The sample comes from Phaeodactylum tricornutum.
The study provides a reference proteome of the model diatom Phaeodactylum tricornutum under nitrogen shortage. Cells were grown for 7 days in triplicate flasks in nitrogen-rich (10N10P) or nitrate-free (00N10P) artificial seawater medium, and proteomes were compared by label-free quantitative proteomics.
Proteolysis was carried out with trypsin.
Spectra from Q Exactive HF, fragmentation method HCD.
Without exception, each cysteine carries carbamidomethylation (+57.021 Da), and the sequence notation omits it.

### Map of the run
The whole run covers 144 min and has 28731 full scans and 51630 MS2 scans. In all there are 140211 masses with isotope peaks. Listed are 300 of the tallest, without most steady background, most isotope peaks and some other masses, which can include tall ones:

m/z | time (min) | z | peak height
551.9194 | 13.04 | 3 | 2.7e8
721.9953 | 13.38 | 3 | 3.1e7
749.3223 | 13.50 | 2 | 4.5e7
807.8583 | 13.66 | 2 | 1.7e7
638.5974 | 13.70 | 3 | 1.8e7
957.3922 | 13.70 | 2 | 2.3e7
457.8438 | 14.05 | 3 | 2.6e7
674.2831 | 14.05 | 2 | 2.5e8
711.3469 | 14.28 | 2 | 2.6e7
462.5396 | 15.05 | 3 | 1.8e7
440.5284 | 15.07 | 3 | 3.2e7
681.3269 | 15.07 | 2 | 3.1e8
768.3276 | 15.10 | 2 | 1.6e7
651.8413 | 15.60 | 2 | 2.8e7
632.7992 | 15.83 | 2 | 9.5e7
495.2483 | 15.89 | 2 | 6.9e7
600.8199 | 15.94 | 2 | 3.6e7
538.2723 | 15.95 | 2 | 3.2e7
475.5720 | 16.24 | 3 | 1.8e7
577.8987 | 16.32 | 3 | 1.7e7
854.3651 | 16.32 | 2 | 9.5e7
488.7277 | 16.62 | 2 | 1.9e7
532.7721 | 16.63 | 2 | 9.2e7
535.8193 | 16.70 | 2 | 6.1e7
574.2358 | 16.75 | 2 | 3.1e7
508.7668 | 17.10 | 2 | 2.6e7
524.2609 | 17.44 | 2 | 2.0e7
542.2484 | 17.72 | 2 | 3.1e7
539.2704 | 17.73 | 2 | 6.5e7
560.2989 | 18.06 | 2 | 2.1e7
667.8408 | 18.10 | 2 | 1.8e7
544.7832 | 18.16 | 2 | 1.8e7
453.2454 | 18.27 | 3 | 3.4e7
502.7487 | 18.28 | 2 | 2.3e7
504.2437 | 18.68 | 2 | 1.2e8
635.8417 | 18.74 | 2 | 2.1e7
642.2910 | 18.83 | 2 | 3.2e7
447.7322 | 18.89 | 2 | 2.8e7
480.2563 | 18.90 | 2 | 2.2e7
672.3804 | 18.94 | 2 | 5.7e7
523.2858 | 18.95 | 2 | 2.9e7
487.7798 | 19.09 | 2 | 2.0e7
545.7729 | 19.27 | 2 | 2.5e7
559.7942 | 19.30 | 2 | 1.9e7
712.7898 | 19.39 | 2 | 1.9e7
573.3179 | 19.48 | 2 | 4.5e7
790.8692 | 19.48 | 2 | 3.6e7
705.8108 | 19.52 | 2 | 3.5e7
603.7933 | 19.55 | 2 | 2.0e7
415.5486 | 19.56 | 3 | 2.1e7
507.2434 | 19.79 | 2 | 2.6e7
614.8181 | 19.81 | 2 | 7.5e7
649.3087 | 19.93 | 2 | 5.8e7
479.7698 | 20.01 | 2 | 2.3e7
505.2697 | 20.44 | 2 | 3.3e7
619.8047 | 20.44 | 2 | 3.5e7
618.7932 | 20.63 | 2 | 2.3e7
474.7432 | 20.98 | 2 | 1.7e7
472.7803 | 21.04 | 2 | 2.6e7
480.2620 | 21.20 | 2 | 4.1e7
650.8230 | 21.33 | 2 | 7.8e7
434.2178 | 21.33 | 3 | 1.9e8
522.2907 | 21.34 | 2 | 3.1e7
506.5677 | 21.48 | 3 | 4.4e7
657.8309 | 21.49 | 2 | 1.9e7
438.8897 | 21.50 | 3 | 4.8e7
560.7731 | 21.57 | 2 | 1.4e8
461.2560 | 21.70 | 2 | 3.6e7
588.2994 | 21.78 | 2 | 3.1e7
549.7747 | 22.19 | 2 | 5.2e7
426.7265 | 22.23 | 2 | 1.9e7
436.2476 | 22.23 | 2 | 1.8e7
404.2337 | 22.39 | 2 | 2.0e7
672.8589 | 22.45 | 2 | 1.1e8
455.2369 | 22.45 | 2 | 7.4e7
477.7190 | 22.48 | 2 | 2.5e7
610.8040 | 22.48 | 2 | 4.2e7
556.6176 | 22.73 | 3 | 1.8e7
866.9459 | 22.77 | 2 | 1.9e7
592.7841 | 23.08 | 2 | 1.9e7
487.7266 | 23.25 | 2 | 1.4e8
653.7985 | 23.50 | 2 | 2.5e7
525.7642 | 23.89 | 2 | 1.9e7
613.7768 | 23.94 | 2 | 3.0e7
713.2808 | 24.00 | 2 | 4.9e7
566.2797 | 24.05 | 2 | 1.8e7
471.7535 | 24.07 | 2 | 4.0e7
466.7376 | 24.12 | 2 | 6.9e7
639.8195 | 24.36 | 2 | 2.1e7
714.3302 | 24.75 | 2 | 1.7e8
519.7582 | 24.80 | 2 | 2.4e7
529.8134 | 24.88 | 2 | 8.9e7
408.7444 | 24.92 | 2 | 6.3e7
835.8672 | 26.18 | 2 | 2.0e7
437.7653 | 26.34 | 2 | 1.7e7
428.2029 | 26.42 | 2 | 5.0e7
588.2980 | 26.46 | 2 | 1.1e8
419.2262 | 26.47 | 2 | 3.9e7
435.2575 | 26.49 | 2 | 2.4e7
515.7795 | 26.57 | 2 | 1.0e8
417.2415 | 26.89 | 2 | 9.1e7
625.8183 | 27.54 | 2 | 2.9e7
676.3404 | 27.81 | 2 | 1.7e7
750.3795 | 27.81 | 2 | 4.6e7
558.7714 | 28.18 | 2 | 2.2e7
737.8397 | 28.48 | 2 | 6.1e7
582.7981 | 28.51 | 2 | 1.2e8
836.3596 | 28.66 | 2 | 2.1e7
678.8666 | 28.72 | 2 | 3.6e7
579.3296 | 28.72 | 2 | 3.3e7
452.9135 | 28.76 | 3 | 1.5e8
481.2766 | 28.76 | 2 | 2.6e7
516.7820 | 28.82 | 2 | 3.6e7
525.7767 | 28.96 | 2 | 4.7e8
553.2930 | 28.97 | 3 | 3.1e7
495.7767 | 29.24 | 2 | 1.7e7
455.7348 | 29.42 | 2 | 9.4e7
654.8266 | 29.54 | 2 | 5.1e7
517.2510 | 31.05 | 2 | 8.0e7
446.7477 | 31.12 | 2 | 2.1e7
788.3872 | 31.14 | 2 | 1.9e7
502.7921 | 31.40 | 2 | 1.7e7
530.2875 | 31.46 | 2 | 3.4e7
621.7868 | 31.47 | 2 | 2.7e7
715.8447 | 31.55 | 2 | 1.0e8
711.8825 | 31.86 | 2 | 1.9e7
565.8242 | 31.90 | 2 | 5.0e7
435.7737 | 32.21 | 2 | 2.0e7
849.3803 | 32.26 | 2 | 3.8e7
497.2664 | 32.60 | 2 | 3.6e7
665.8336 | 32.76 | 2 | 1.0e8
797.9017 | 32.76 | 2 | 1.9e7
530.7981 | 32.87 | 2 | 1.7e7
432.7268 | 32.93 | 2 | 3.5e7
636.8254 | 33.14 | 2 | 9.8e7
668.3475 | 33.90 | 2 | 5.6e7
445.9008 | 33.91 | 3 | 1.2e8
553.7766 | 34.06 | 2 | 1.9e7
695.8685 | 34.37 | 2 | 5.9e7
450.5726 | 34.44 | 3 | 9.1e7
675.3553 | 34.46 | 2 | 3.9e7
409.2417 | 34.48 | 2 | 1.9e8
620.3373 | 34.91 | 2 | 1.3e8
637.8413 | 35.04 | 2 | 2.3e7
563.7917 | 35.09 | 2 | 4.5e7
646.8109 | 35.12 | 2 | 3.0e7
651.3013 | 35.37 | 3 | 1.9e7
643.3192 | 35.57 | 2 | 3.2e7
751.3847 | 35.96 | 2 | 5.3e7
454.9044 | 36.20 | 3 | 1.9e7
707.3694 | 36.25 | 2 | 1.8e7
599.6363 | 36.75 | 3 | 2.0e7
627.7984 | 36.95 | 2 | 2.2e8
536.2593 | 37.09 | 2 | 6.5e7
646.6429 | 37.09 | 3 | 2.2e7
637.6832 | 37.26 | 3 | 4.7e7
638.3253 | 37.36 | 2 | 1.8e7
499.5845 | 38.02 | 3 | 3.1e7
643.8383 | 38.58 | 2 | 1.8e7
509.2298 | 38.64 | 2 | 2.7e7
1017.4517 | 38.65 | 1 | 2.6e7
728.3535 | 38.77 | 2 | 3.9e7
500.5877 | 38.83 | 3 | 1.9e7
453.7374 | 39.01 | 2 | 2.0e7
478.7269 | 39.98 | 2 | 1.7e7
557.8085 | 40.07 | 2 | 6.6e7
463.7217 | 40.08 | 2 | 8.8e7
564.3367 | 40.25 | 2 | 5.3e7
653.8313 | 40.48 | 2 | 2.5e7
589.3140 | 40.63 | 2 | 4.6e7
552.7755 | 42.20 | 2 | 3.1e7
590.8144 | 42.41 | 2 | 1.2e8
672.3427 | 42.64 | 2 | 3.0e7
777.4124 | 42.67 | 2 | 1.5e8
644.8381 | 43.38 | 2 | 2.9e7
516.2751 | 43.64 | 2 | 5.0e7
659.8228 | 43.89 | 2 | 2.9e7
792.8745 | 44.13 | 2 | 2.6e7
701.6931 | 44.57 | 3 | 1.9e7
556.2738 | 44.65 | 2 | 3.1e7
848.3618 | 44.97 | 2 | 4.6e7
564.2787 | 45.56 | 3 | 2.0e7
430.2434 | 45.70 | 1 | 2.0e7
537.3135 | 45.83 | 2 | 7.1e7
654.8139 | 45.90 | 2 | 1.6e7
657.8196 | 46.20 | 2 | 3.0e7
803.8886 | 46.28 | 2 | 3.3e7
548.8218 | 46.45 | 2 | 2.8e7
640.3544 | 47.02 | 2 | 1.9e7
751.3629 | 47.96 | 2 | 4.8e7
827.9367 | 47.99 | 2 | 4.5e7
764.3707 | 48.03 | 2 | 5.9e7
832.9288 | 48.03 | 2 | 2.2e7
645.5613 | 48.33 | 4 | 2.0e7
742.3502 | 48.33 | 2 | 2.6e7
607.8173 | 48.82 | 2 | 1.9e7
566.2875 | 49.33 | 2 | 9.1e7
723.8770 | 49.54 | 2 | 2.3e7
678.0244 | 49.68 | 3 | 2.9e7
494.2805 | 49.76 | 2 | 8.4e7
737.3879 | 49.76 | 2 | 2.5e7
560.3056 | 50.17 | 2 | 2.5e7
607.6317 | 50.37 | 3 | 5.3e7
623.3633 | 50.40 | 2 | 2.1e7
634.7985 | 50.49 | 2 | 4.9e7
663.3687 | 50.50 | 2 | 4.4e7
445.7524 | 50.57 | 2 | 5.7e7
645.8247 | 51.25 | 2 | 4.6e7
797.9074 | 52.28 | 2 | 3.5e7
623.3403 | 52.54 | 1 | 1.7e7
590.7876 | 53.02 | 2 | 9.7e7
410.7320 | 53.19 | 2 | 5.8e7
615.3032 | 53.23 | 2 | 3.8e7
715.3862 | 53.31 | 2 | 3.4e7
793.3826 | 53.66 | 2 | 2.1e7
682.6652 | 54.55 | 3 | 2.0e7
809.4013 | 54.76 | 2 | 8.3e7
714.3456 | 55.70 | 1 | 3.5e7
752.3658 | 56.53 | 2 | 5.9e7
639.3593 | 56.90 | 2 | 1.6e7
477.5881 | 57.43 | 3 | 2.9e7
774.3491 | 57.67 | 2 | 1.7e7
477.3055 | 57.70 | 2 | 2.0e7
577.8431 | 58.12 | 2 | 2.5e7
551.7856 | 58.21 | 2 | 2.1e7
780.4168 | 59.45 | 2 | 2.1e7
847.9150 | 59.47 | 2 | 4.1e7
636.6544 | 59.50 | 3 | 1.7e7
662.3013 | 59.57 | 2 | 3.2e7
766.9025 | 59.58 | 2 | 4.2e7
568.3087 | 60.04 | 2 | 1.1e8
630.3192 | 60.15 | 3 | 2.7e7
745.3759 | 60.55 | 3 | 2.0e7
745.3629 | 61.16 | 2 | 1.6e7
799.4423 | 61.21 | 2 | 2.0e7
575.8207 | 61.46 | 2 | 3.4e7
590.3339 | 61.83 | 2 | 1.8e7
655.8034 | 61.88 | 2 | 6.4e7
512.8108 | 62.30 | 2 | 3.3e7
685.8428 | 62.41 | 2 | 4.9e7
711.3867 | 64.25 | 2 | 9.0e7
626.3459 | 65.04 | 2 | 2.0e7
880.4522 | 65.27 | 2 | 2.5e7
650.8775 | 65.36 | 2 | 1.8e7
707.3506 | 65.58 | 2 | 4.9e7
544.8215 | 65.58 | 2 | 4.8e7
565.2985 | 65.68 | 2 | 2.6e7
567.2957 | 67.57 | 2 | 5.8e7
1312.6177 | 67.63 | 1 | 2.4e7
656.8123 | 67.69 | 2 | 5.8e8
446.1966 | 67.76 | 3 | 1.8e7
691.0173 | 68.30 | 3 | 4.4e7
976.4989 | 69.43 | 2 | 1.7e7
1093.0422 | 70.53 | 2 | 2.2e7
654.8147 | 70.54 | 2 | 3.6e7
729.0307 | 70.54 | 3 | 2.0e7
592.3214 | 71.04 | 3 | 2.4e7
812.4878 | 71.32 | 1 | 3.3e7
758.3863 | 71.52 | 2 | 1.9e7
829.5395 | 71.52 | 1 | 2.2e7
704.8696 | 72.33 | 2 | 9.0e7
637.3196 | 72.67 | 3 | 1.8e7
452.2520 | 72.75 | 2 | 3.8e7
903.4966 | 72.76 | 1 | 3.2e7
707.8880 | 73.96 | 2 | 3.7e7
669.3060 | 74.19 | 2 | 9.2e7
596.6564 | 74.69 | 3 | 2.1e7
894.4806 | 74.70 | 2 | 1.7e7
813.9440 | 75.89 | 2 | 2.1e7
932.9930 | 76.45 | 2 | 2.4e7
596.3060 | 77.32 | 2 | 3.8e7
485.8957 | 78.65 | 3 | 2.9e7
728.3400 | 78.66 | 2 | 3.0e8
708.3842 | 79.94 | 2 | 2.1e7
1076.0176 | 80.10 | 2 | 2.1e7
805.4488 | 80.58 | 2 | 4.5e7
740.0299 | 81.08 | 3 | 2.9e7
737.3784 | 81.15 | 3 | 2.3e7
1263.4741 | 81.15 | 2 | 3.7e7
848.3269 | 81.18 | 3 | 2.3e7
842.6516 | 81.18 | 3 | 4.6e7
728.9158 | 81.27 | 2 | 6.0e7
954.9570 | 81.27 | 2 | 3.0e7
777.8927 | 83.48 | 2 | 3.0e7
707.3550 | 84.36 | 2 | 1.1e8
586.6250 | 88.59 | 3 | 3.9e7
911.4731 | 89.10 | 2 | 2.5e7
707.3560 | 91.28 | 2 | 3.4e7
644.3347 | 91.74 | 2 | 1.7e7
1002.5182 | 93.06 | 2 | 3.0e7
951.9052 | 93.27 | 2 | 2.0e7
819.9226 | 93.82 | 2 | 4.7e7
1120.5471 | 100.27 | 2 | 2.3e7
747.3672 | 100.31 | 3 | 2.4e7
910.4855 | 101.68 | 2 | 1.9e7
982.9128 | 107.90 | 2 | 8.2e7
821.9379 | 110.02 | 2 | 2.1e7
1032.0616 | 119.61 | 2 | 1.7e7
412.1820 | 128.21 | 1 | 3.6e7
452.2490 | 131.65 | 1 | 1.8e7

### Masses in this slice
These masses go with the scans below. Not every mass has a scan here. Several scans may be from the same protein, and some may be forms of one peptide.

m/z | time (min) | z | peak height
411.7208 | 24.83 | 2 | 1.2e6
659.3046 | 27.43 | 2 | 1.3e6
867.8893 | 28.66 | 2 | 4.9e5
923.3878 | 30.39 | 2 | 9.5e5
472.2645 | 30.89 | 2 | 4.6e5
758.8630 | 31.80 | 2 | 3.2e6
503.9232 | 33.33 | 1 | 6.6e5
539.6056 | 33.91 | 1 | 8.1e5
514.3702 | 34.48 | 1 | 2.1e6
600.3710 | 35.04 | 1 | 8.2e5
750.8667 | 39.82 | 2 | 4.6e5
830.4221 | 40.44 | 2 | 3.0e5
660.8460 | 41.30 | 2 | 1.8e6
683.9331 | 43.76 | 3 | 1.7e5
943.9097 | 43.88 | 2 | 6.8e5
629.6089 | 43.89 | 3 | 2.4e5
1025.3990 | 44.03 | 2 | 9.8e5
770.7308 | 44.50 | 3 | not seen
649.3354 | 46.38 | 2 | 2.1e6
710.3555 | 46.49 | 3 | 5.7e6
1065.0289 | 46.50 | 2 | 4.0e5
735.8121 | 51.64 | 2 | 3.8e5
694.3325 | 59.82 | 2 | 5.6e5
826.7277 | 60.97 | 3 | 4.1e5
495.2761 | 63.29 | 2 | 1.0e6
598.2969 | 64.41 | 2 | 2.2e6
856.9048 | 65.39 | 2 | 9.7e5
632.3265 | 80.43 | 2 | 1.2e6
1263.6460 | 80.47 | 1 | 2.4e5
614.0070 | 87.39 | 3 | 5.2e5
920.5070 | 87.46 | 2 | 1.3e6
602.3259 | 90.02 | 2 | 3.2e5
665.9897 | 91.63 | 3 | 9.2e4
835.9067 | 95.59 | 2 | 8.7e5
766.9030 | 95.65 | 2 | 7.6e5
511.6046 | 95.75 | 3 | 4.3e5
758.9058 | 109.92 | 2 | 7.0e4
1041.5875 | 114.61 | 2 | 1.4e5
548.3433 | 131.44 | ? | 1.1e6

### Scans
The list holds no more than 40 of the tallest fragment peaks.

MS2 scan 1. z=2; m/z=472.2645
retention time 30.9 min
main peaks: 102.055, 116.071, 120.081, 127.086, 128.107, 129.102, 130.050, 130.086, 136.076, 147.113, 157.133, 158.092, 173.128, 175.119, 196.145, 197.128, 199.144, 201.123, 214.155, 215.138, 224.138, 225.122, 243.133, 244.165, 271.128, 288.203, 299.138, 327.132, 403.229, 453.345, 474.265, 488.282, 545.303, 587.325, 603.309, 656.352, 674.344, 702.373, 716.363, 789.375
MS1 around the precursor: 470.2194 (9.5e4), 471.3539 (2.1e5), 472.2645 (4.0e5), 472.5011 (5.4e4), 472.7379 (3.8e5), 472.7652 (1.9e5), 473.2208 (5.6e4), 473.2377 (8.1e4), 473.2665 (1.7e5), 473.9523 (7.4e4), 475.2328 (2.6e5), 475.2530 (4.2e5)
Rank 1: QLVDEALR
Confidence: 0.95
Assigned peaks:
102.06: Imm-E
158.09: y1-NH3
175.12: y1
214.16: a2
224.14: b2-H2O
225.12: b2-NH3
288.20: y2
488.28: y4
603.31: y5
702.37: y6

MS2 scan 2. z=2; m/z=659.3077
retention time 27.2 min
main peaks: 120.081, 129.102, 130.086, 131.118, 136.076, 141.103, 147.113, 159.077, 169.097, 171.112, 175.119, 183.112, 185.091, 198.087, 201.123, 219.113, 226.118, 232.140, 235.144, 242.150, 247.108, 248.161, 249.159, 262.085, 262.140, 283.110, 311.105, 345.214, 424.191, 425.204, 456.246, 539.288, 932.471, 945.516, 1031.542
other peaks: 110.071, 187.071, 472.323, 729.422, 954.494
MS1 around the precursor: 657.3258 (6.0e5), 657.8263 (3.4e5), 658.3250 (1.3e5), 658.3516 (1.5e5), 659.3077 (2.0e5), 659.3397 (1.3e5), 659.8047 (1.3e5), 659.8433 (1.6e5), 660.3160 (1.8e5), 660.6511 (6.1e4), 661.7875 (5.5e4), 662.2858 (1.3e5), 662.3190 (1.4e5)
Rank 1: M[+15.9949]YIEQYEPTK
Confidence: 0.99
Assigned peaks:
129.10: y1-H2O
130.09: y1-NH3
136.08: Imm-Y
147.11: y1
247.11: b2-CH4SO
248.16: y2
283.11: a2
311.11: b2
345.21: y3
424.19: b3
456.25: y4-H2O

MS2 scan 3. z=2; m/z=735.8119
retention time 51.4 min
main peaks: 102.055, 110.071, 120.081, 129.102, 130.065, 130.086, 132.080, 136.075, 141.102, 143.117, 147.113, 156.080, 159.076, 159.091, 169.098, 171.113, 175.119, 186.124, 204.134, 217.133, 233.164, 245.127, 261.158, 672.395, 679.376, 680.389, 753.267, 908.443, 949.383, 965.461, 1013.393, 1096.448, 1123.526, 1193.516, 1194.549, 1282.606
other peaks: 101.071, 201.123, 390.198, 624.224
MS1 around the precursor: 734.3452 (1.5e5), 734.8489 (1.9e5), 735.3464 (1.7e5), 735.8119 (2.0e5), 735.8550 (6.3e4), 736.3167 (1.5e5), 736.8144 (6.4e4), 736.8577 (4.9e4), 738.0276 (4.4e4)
Rank 1: NVPFLM[+15.9949]ECCER
Confidence: 0.90
Assigned peaks:
102.06: Imm-E
120.08: Imm-F
175.12: y1
186.12: a2
624.22: y4
753.27: y5
949.38: y7-CH4SO
1013.39: y7
1096.45: y8-CH4SO

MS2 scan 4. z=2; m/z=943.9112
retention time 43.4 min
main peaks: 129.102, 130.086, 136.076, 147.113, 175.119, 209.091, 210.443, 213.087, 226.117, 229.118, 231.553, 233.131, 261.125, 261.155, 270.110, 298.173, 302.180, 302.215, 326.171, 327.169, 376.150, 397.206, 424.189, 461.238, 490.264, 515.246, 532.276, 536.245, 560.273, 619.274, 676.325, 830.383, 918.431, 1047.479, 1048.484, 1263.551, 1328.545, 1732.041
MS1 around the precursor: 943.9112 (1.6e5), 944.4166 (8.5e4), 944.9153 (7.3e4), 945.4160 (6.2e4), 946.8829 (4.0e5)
Rank 1: YPDLASEEGLEM[+15.9949]M[+15.9949]QNK
Confidence: 0.85
Assigned peaks:
129.10: y1-H2O
130.09: y1-NH3
136.08: Imm-Y
147.11: y1
233.13: a2
261.13: b2
261.16: y2
326.17: int PDL
376.15: b3
397.21: int PDLA
532.28: a5
536.25: y4
560.27: b5
918.43: y8-CH4SO
1047.48: y9-CH4SO
1263.55: y11-CH4SO

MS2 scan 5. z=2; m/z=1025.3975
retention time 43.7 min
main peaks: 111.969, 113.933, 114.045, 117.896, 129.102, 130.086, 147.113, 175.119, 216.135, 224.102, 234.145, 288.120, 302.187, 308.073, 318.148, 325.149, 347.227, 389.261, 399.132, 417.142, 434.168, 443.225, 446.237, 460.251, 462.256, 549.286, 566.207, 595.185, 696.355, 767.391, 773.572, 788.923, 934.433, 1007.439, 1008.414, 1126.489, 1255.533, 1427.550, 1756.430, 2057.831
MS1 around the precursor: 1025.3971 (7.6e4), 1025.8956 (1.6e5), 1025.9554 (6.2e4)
Rank 1: ESAM[+15.9949]CAEEDEDAFSDISK
Confidence: 0.99
Assigned peaks:
129.10: y1-H2O
130.09: y1-NH3
147.11: y1
216.14: y2-H2O
234.15: y2
288.12: b3
308.07: int M[+15.9949]C
347.23: y3
417.14: b4-H2O
462.26: y4
549.29: y5
595.19: b5
696.36: y6
767.39: y7
1126.49: y10
1255.53: y11

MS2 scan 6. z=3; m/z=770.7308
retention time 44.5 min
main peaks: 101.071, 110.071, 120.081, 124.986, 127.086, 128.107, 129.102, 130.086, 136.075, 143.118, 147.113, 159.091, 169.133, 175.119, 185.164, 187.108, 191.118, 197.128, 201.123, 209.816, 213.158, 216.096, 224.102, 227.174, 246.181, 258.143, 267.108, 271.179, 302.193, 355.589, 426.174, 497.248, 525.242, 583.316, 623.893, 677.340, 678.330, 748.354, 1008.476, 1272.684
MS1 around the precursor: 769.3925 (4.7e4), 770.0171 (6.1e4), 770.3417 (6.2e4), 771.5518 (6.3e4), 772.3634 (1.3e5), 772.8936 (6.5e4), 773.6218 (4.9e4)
Rank 1: not identified

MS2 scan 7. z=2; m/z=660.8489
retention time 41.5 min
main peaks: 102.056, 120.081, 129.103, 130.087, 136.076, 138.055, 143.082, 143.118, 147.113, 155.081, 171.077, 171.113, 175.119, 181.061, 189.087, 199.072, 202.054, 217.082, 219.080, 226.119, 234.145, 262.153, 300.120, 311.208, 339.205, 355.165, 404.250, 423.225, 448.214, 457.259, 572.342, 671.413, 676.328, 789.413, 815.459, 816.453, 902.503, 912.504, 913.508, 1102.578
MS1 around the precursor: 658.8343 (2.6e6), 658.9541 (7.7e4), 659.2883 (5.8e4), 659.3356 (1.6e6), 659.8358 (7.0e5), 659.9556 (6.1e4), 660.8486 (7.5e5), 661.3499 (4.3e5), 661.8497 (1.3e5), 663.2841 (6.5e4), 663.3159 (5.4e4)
Rank 1: LGDNSYVPAGLSK
Confidence: 0.90
Assigned peaks:
129.10: y1-H2O
130.09: y1-NH3
136.08: Imm-Y
143.12: a2
147.11: y1
171.11: b2
226.12: int PAG
234.15: y2
339.21: int PAGL
404.25: y4
572.34: y6
671.41: y7

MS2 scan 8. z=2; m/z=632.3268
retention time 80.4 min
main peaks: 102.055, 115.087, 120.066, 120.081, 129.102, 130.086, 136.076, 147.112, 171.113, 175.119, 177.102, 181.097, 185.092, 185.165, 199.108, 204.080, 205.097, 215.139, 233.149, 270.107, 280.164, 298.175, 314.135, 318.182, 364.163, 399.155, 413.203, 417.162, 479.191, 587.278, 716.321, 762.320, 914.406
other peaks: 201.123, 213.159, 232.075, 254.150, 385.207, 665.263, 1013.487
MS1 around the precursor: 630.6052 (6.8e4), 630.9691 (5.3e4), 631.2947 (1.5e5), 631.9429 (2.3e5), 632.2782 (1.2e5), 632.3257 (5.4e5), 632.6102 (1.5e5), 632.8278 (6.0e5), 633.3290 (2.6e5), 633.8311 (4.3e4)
Rank 1: GFLGTEEPTVIT
Confidence: 0.90
Assigned peaks:
102.06: y1-H2O
120.07: y1
120.08: Imm-F
171.11: int LG
177.10: a2
181.10: int PT-H2O
185.17: int VI-CO
199.11: int PT
201.12: int TV
205.10: b2
213.16: int VI
215.14: y2-H2O
233.15: y2
280.16: int PTV-H2O
298.18: int PTV
318.18: b3
417.16: int GTEE
587.28: b6-H2O
716.32: b7-H2O
1013.49: b10-H2O

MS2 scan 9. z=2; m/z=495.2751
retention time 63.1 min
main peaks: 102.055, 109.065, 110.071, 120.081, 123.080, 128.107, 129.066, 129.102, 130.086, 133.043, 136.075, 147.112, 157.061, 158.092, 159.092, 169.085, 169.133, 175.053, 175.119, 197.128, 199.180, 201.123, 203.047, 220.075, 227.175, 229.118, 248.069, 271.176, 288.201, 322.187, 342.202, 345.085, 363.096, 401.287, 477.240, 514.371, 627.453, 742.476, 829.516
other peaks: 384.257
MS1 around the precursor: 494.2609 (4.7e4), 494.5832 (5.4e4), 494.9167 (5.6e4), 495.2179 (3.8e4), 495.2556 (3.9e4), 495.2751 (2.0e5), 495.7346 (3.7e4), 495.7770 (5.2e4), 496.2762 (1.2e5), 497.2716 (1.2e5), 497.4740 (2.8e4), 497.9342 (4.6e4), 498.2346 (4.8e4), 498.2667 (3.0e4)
Rank 1: CSDLLLLR
Confidence: 0.99
Assigned peaks:
133.04: a1
158.09: y1-NH3
175.12: y1
199.18: int LL-CO
201.12: int DL-CO
220.08: a2
227.18: int LL
229.12: int DL
248.07: b2
271.18: y2-NH3
288.20: y2
342.20: int DLL
345.09: b3-H2O
363.10: b3
384.26: y3-NH3
401.29: y3
514.37: y4
627.45: y5
742.48: y6
829.52: y7

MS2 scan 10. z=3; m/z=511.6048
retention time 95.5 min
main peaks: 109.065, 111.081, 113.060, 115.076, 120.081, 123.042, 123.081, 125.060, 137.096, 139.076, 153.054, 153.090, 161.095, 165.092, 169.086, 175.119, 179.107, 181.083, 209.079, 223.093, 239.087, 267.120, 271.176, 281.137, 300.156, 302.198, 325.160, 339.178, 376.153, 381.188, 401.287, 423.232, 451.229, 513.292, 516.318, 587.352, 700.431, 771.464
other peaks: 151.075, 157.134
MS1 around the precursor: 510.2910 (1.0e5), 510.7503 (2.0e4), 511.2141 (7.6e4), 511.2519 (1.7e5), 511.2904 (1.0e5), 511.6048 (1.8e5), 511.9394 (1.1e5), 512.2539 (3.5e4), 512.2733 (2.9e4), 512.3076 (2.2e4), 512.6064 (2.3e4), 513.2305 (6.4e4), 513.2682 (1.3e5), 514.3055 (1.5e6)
Rank 1: IDM[+15.9949]VASEALADLIR
Confidence: 0.99
Assigned peaks:
175.12: y1
271.18: y2-NH3
300.16: int LAD
376.15: b3
401.29: y3
516.32: y4
587.35: y5
700.43: y6
771.46: y7

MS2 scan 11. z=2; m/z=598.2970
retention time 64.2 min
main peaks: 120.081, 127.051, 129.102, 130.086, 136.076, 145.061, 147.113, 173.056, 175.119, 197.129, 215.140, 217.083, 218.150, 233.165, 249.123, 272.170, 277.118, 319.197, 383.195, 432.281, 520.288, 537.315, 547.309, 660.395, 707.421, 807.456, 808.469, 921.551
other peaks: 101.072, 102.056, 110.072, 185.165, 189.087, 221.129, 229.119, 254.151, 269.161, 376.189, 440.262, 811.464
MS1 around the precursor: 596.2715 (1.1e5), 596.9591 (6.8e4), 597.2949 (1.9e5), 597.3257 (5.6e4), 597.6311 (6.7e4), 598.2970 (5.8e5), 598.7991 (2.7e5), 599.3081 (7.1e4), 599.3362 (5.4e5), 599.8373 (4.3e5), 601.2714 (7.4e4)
Rank 1: GDDTFLDLTAK
Confidence: 0.99
Assigned peaks:
120.08: Imm-F
129.10: y1-H2O
130.09: y1-NH3
145.06: a2
147.11: y1
173.06: b2
218.15: y2
319.20: y3
376.19: int FLD
432.28: y4
547.31: y5
660.40: y6
807.46: y7

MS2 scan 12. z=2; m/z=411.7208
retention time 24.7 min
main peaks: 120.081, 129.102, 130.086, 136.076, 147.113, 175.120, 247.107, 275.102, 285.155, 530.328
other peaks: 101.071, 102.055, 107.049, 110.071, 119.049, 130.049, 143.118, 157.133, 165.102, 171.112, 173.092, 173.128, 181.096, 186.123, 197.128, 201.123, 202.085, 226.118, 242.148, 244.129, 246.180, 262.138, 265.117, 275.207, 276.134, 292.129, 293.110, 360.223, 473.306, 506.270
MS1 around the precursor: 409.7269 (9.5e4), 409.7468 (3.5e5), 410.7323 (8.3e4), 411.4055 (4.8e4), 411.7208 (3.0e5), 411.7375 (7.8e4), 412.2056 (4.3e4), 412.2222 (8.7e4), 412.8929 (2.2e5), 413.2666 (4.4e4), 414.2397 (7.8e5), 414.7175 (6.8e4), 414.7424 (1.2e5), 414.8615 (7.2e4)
Rank 1: EYGLNVK
Confidence: 0.90
Assigned peaks:
102.06: a1
129.10: y1-H2O
130.09: y1-NH3
136.08: Imm-Y
143.12: int GL-CO
147.11: y1
171.11: int GL
246.18: y2
265.12: a2
275.10: b2-H2O
285.16: int GLN
293.11: b2
360.22: y3
473.31: y4
530.33: y5

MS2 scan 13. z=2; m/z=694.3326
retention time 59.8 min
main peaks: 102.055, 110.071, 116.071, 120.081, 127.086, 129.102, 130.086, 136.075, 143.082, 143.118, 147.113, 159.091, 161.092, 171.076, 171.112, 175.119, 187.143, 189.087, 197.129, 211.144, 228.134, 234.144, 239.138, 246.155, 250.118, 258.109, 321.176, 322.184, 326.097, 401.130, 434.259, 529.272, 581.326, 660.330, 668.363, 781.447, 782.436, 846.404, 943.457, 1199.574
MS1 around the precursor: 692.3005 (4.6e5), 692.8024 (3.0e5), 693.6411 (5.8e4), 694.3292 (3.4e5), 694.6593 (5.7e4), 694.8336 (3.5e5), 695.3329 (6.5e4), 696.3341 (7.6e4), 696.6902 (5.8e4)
Rank 1: STSDDTLSFLSSK
Confidence: 0.99
Assigned peaks:
120.08: Imm-F
129.10: y1-H2O
130.09: y1-NH3
147.11: y1
161.09: a2
171.08: b2-H2O
189.09: b2
234.14: y2
258.11: b3-H2O
321.18: y3
434.26: y4
581.33: y5
668.36: y6
781.45: y7
1199.57: y11

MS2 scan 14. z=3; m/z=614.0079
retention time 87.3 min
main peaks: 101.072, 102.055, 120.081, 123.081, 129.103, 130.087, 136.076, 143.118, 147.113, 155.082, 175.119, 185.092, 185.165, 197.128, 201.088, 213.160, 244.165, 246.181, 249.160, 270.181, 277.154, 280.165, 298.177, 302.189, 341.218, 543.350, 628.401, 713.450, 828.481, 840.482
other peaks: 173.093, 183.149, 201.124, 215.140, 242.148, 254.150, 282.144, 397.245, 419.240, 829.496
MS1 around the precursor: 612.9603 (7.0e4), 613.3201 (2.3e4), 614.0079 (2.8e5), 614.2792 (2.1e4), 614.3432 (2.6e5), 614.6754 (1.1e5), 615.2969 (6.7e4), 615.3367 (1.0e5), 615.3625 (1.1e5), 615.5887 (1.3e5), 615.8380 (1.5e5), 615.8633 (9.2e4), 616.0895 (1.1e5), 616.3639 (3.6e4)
Rank 1: LVGALEEATQDGIPSLVK
Confidence: 0.90
Assigned peaks:
101.07: Imm-Q
102.06: Imm-E
129.10: y1-H2O
130.09: y1-NH3
147.11: y1
185.17: a2
213.16: b2
215.14: y4-NH3 2+
242.15: int GAL
246.18: y2
270.18: b3
280.17: int IPS-H2O
298.18: int IPS
341.22: b4
397.25: int PSLV
543.35: y5
713.45: y7
828.48: y8

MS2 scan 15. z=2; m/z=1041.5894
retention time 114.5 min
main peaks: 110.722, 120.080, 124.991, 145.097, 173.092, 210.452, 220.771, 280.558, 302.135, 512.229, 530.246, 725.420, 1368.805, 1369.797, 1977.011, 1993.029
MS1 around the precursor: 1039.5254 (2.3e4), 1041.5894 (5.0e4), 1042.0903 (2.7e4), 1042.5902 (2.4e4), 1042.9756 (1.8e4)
Rank 1: TAELDIAPNATLLAETVVLK
Confidence: 0.60
Assigned peaks:
145.10: a2
173.09: b2
302.14: b3
512.23: b5-H2O
530.25: b5
1368.81: y13

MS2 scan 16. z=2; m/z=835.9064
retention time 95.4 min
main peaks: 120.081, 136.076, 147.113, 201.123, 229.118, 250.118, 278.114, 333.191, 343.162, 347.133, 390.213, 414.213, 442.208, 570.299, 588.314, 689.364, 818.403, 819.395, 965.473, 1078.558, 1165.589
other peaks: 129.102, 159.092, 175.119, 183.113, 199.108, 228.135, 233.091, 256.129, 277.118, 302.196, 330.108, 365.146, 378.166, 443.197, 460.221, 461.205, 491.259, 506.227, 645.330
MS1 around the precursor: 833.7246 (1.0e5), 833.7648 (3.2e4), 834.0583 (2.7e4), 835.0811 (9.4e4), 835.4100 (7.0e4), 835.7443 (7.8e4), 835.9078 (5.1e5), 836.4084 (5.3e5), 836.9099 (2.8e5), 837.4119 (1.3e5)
Rank 1: DLNYSLFETPTGWK
Confidence: 0.99
Assigned peaks:
120.08: Imm-F
129.10: y1-H2O
136.08: Imm-Y
147.11: y1
159.09: Imm-W
199.11: int TP
201.12: a2
228.14: int LN
229.12: b2
250.12: int NY-CO
256.13: int PTG
277.12: int FE
278.11: int NY
333.19: y2
343.16: b3
347.13: int NYS-H2O
365.15: int NYS
378.17: int FET
390.21: y3
442.21: int PTGW
491.26: y4
506.23: b4
570.30: y5-H2O
588.31: y5
689.36: y6
818.40: y7
965.47: y8
1078.56: y9
1165.59: y10

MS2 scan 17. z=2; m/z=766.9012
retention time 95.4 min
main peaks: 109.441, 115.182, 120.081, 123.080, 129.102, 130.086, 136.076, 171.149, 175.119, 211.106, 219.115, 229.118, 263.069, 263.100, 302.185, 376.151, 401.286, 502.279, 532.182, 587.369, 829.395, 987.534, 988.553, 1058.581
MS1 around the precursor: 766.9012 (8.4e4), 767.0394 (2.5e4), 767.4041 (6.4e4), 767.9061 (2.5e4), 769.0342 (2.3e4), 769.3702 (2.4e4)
The same neutral mass as scan 10, at another charge and at about the same time. The peaks in common include scan 10's b3, y1 and y3.
Rank 1: IDM[+15.9949]VASEALADLIR
Confidence: 0.90
Assigned peaks:
175.12: y1
211.11: b2-H2O
229.12: b2
376.15: b3
401.29: y3
1058.58: y10

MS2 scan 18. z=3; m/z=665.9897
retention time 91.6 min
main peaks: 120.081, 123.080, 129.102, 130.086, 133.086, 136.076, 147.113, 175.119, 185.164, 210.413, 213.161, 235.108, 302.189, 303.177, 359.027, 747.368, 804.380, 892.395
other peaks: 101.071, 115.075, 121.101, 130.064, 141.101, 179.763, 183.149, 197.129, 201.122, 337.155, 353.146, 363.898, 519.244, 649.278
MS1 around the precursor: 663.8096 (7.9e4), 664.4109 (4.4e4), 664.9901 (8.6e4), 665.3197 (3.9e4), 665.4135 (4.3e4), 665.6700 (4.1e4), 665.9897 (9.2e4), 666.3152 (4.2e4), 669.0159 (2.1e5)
Rank 1: no peptide assigned

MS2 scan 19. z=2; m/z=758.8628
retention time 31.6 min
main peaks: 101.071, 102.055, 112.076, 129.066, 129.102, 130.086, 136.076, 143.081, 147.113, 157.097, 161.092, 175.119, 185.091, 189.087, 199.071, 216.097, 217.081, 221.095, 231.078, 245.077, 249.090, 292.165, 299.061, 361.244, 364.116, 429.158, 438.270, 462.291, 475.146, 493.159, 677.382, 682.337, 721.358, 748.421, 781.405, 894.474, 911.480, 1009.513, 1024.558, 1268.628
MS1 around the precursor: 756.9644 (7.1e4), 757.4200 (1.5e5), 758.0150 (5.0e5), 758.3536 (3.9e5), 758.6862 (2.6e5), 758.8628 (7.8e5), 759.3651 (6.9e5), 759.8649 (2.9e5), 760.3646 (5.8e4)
Rank 1: M[+15.9949]TDEIYANTTTIK
Confidence: 0.99
Assigned peaks:
102.06: Imm-E
129.10: y1-H2O
130.09: y1-NH3
136.08: Imm-Y
147.11: y1
185.09: b2-CH4SO
189.09: int TD-CO
199.07: int TD-H2O
216.10: int NT
217.08: int TD
221.10: a2
231.08: b2-H2O
245.08: int DE
249.09: b2
361.24: y3
364.12: b3
429.16: b4-CH4SO
462.29: y4
475.15: b4-H2O
493.16: b4
677.38: y6
748.42: y7
911.48: y8
1024.56: y9
1268.63: y11

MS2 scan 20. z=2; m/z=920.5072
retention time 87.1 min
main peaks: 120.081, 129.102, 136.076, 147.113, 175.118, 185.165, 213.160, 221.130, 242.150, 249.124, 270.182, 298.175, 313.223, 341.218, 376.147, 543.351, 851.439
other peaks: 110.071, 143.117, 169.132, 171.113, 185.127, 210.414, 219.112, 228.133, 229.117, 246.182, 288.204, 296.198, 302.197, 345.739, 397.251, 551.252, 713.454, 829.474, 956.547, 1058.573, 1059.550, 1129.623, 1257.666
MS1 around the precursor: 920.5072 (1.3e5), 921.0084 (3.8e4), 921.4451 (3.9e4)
The same neutral mass as scan 14, at another charge and at about the same time. The peaks in common include that scan's b2, b3, b4, y1, y2, y5 and y7.
Rank 1: LVGALEEATQDGIPSLVK
Confidence: 0.99
Assigned peaks:
129.10: y1-H2O
143.12: int GI-CO
147.11: y1
171.11: int GI
185.13: int AL
185.17: a2
213.16: b2
228.13: int VGA
242.15: int GAL
246.18: y2
270.18: b3
298.18: int IPS
313.22: a4
341.22: b4
543.35: y5
713.45: y7
956.55: y9
1257.67: y12

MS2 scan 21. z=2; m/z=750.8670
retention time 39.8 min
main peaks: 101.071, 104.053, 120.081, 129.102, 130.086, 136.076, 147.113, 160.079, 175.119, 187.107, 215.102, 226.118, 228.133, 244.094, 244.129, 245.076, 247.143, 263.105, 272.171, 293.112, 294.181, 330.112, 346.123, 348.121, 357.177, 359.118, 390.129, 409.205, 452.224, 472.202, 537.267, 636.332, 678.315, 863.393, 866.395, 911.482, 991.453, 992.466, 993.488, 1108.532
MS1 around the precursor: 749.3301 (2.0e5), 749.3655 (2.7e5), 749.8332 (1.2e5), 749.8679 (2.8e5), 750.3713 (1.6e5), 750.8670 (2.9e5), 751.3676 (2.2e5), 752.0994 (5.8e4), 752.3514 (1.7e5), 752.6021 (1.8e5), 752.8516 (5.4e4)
Compared with scan 19, the neutral mass is about 15.99 Da lighter. Shared peaks include scan 19's y1 and y8. Moved by the same mass: that scan's b3 to 348.12.
Rank 1: MTDEIYANTTTIK
Confidence: 0.90
Assigned peaks:
104.05: Imm-M
129.10: y1-H2O
130.09: y1-NH3
136.08: Imm-Y
147.11: y1
330.11: b3-H2O
348.12: b3
911.48: y8

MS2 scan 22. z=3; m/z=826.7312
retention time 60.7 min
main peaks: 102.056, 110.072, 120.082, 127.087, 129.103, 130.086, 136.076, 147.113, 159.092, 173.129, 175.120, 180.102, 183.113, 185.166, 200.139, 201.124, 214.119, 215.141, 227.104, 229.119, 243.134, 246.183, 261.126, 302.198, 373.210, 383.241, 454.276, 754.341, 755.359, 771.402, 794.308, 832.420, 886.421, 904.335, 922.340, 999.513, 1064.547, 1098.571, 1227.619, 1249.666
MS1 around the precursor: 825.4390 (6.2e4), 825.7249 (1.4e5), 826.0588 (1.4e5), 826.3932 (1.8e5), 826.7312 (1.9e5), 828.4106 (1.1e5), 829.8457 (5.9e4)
Rank 1: IM[+15.9949]SDDGSAEVNIEVIDSTEAHVK with an M+3 precursor
Confidence: 0.95
Assigned peaks:
102.06: Imm-E
110.07: Imm-H
129.10: y1-H2O
130.09: y1-NH3
147.11: y1
246.18: y2
261.13: b2
383.24: y3
454.28: y4
771.40: y7
886.42: y8
904.34: b9-H2O
922.34: b9
999.51: y9
1098.57: y10
1227.62: y11

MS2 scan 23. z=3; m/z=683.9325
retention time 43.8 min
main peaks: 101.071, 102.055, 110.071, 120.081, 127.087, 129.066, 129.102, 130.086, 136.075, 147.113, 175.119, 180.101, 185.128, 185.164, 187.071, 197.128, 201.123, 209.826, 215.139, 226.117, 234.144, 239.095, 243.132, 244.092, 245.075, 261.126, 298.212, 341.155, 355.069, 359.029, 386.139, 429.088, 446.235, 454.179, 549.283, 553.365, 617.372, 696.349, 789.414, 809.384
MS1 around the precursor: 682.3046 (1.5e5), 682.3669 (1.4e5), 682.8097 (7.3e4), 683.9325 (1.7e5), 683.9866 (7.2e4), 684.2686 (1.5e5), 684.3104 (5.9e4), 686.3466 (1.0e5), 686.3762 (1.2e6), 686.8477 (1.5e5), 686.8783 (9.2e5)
The same neutral mass as scan 5, at another charge and at about the same time. Recurring here: that scan's y1, y2, y5 and y6.
Rank 1: ESAM[+15.9949]CAEEDEDAFSDISK
Confidence: 0.60
Assigned peaks:
102.06: a1
120.08: Imm-F
129.10: y1-H2O
130.09: y1-NH3
147.11: y1
234.14: y2
549.28: y5
696.35: y6

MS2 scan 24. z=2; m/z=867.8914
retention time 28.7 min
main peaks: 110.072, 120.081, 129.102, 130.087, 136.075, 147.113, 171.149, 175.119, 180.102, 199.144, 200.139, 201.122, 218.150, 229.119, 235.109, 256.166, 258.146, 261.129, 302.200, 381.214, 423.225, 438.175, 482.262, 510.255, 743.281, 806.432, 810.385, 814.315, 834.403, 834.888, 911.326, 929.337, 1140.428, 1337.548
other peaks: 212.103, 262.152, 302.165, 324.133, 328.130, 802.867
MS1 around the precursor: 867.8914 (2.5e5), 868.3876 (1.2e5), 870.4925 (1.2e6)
Rank 1: DDFNGGHADPNLTYAK
Confidence: 0.99
Assigned peaks:
110.07: Imm-H
120.08: Imm-F
129.10: y1-H2O
130.09: y1-NH3
136.08: Imm-Y
147.11: y1
200.14: y2-H2O
201.12: y2-NH3
212.10: int PN
218.15: y2
235.11: int YA
324.13: int HAD
381.21: y3
482.26: y4
743.28: b7
806.43: y7
810.39: y15 2+
814.32: b8
911.33: b9-H2O
929.34: b9
1140.43: b11
1337.55: b13-NH3

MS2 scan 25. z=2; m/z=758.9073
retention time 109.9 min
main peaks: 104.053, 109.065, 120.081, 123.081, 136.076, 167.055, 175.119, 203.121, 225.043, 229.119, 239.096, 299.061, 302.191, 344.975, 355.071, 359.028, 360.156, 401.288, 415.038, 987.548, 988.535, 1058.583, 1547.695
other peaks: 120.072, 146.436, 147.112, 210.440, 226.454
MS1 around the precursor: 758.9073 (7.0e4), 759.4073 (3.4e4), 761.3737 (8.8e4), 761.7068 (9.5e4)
Relative to scan 17, this peptide measures about 15.99 Da lighter. Shared peaks include scan 17's b2, y1, y3 and y10. Moved by the same mass: scan 17's b3 to 360.16.
Rank 1: IDMVASEALADLIR
Confidence: 0.90
Assigned peaks:
104.05: Imm-M
175.12: y1
229.12: b2
360.16: b3
401.29: y3
987.55: y9
1058.58: y10

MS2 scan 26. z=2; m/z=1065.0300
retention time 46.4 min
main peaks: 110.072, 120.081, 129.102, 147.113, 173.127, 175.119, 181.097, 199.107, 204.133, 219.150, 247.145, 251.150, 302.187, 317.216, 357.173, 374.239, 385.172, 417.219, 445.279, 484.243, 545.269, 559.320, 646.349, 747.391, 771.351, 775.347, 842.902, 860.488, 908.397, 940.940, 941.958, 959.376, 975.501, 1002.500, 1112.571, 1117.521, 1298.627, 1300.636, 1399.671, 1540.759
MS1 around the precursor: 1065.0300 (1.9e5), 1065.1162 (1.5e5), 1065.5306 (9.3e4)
Rank 1: FVPTGEVTGEHDLTSNAGLGK
Confidence: 0.99
Assigned peaks:
110.07: Imm-H
120.08: Imm-F
129.10: y1-H2O
147.11: y1
181.10: int PT-H2O
199.11: int PT
204.13: y2
219.15: a2
247.15: b2
317.22: y3
374.24: y4
385.17: int PTGE
445.28: y5
484.24: int PTGEV
559.32: y6
646.35: y7
747.39: y8
842.90: b16 2+
860.49: y9
941.96: y19 2+
975.50: y10
1112.57: y11
1298.63: y13
1399.67: y14

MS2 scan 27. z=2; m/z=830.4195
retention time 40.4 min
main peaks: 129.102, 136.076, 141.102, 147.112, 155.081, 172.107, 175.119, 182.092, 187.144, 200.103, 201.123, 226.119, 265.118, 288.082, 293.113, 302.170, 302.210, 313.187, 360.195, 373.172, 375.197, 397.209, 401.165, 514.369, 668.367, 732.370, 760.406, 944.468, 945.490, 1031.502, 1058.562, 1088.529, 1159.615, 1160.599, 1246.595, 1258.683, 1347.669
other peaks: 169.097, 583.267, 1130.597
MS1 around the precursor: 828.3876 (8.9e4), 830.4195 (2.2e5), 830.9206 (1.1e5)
Rank 1: QAITSAGSGAAAALDAER
Confidence: 0.90
Assigned peaks:
172.11: a2
175.12: y1
182.09: b2-H2O
200.10: b2
302.17: int ITS
313.19: b3
375.20: y3
397.21: b4-NH3
944.47: y10
1031.50: y11
1088.53: y12
1246.60: y14
1347.67: y15

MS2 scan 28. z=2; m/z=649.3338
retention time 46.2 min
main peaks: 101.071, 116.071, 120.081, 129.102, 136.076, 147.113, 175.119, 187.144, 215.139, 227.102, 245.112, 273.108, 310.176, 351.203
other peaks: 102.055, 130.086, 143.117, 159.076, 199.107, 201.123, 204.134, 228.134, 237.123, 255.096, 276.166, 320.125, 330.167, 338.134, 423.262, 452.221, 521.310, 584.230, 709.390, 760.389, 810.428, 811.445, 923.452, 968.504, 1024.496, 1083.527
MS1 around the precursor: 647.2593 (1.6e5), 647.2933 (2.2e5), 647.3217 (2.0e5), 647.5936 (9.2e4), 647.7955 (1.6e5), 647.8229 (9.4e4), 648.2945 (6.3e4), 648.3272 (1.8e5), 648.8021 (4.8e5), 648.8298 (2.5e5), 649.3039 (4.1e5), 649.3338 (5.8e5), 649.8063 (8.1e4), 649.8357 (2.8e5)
Rank 1: TLDSATSTGIFGK
Confidence: 0.99
Assigned peaks:
120.08: Imm-F
129.10: y1-H2O
130.09: y1-NH3
147.11: y1
159.08: int SA
187.14: a2
204.13: y2
215.14: b2
330.17: b3
351.20: y3
521.31: y5
709.39: y7
810.43: y8
968.50: y10
1083.53: y11

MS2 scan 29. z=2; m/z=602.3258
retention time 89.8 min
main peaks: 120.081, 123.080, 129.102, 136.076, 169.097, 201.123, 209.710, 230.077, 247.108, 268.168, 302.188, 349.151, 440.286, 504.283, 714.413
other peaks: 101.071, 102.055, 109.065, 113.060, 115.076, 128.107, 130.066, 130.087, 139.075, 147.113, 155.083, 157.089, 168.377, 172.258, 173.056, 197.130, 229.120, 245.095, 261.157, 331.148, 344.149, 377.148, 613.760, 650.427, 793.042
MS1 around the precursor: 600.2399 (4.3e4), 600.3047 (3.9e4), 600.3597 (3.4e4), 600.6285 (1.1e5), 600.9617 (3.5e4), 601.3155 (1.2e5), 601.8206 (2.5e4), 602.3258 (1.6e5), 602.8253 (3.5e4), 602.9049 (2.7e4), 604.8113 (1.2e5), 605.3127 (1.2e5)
Rank 1: N[+0.9840]GGFIPLPM[+15.9949]IK
Confidence: 0.98
Assigned peaks:
120.08: Imm-F
129.10: y1-H2O
130.09: y1-NH3
147.11: y1
173.06: b2
230.08: b3
349.15: a4
377.15: b4
440.29: y4-CH4SO
504.28: y4
650.43: y6-CH4SO
714.41: y6

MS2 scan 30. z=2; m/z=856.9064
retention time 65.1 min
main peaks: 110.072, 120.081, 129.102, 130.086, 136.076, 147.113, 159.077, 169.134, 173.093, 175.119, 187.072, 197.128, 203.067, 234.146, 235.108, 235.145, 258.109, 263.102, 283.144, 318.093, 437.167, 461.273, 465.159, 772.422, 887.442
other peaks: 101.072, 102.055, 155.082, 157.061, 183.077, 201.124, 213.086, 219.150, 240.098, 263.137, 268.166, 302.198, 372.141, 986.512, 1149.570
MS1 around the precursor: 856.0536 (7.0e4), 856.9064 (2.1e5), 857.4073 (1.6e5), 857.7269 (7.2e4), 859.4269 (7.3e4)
Rank 1: SDDFVYVDPVDGSVAK
Confidence: 0.99
Assigned peaks:
120.08: Imm-F
129.10: y1-H2O
130.09: y1-NH3
136.08: Imm-Y
147.11: y1
169.13: int PV-CO
197.13: int PV
201.12: y2-NH3
203.07: b2
213.09: int DP
235.11: int DF-CO
235.15: int VY-CO
263.10: int DF
263.14: int VY
318.09: b3
437.17: a4
461.27: y5
465.16: b4
772.42: y8
887.44: y9
986.51: y10
1149.57: y11

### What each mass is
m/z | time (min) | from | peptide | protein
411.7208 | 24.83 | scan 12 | EYGLNVK | UGP/PGM
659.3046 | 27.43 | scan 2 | M[+15.9949]YIEQYEPTK | UGP/PGM
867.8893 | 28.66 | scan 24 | DDFNGGHADPNLTYAK | UGP/PGM
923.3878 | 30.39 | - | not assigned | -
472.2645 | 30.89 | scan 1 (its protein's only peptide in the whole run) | QLVDEALR | 3-methyl-2-oxobutanoate hydroxymethyltransferase (A0A8J9X0W0) (rests on one peptide)
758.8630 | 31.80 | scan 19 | M[+15.9949]TDEIYANTTTIK | UGP/PGM
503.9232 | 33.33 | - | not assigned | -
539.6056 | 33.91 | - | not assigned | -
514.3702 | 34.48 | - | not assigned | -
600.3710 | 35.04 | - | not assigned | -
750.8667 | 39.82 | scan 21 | MTDEIYANTTTIK | UGP/PGM
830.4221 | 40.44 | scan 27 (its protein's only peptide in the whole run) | QAITSAGSGAAAALDAER | Thioredoxin domain-containing protein (B7G445) (rests on one peptide)
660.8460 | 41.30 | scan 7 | LGDNSYVPAGLSK | Uncharacterized protein (B5Y470)
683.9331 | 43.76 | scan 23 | ESAM[+15.9949]CAEEDEDAFSDISK (uncertain) | UGP/PGM, if the peptide is right
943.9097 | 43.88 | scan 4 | YPDLASEEGLEM[+15.9949]M[+15.9949]QNK | UGP/PGM
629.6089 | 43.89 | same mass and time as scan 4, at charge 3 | YPDLASEEGLEM[+15.9949]M[+15.9949]QNK | UGP/PGM
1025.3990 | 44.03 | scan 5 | ESAM[+15.9949]CAEEDEDAFSDISK | UGP/PGM
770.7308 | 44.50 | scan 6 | not assigned | -
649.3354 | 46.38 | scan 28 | TLDSATSTGIFGK | Uncharacterized protein (B5Y470)
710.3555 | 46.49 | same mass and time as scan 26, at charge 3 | FVPTGEVTGEHDLTSNAGLGK | UGP/PGM
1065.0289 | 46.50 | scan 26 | FVPTGEVTGEHDLTSNAGLGK | UGP/PGM
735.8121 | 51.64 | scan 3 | NVPFLM[+15.9949]ECCER | UGP/PGM
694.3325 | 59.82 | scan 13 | STSDDTLSFLSSK | UGP/PGM
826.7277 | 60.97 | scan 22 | IM[+15.9949]SDDGSAEVNIEVIDSTEAHVK with an M+3 precursor | UGP/PGM
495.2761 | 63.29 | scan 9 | CSDLLLLR | UGP/PGM
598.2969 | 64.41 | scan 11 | GDDTFLDLTAK | UGP/PGM
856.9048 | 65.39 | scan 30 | SDDFVYVDPVDGSVAK | UGP/PGM
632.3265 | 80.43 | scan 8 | GFLGTEEPTVIT | UGP/PGM
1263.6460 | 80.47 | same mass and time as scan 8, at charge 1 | GFLGTEEPTVIT | UGP/PGM
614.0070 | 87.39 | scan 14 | LVGALEEATQDGIPSLVK | UGP/PGM
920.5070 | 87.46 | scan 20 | LVGALEEATQDGIPSLVK | UGP/PGM
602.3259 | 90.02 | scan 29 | N[+0.9840]GGFIPLPM[+15.9949]IK | UGP/PGM
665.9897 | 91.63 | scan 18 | not assigned | -
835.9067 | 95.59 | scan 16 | DLNYSLFETPTGWK | UGP/PGM
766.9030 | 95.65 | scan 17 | IDM[+15.9949]VASEALADLIR | UGP/PGM
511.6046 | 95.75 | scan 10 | IDM[+15.9949]VASEALADLIR | UGP/PGM
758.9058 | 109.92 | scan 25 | IDMVASEALADLIR | UGP/PGM
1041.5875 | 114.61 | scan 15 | TAELDIAPNATLLAETVVLK (uncertain) | UGP/PGM, if the peptide is right
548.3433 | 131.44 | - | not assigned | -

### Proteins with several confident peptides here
- Scans 2, 3, 4, 5, 8, 9, 10, 11, 12, 13, 14, 16, 17, 19, 20, 21, 22, 24, 25, 26, 29 and 30: 18 peptides of UDP-Glucose-Pyrophosphorylase/Phosphoglucomutase (UGP/PGM, B7GE51). These scans cover residues 94-104, 112-118, 126-154, 229-239, 262-279, 302-312, 360-367, 400-417, 450-470, 618-630, 651-673, 730-745, 834-847, 968-983, 1013-1036 and 1046-1057 of its 1057 residues. Scans 15 and 23 may belong here too.
- Scans 7 and 28: 2 peptides of Uncharacterized protein (PHATR_46917, B5Y470). These scans cover residues 64-76 and 147-159 of its 194 residues.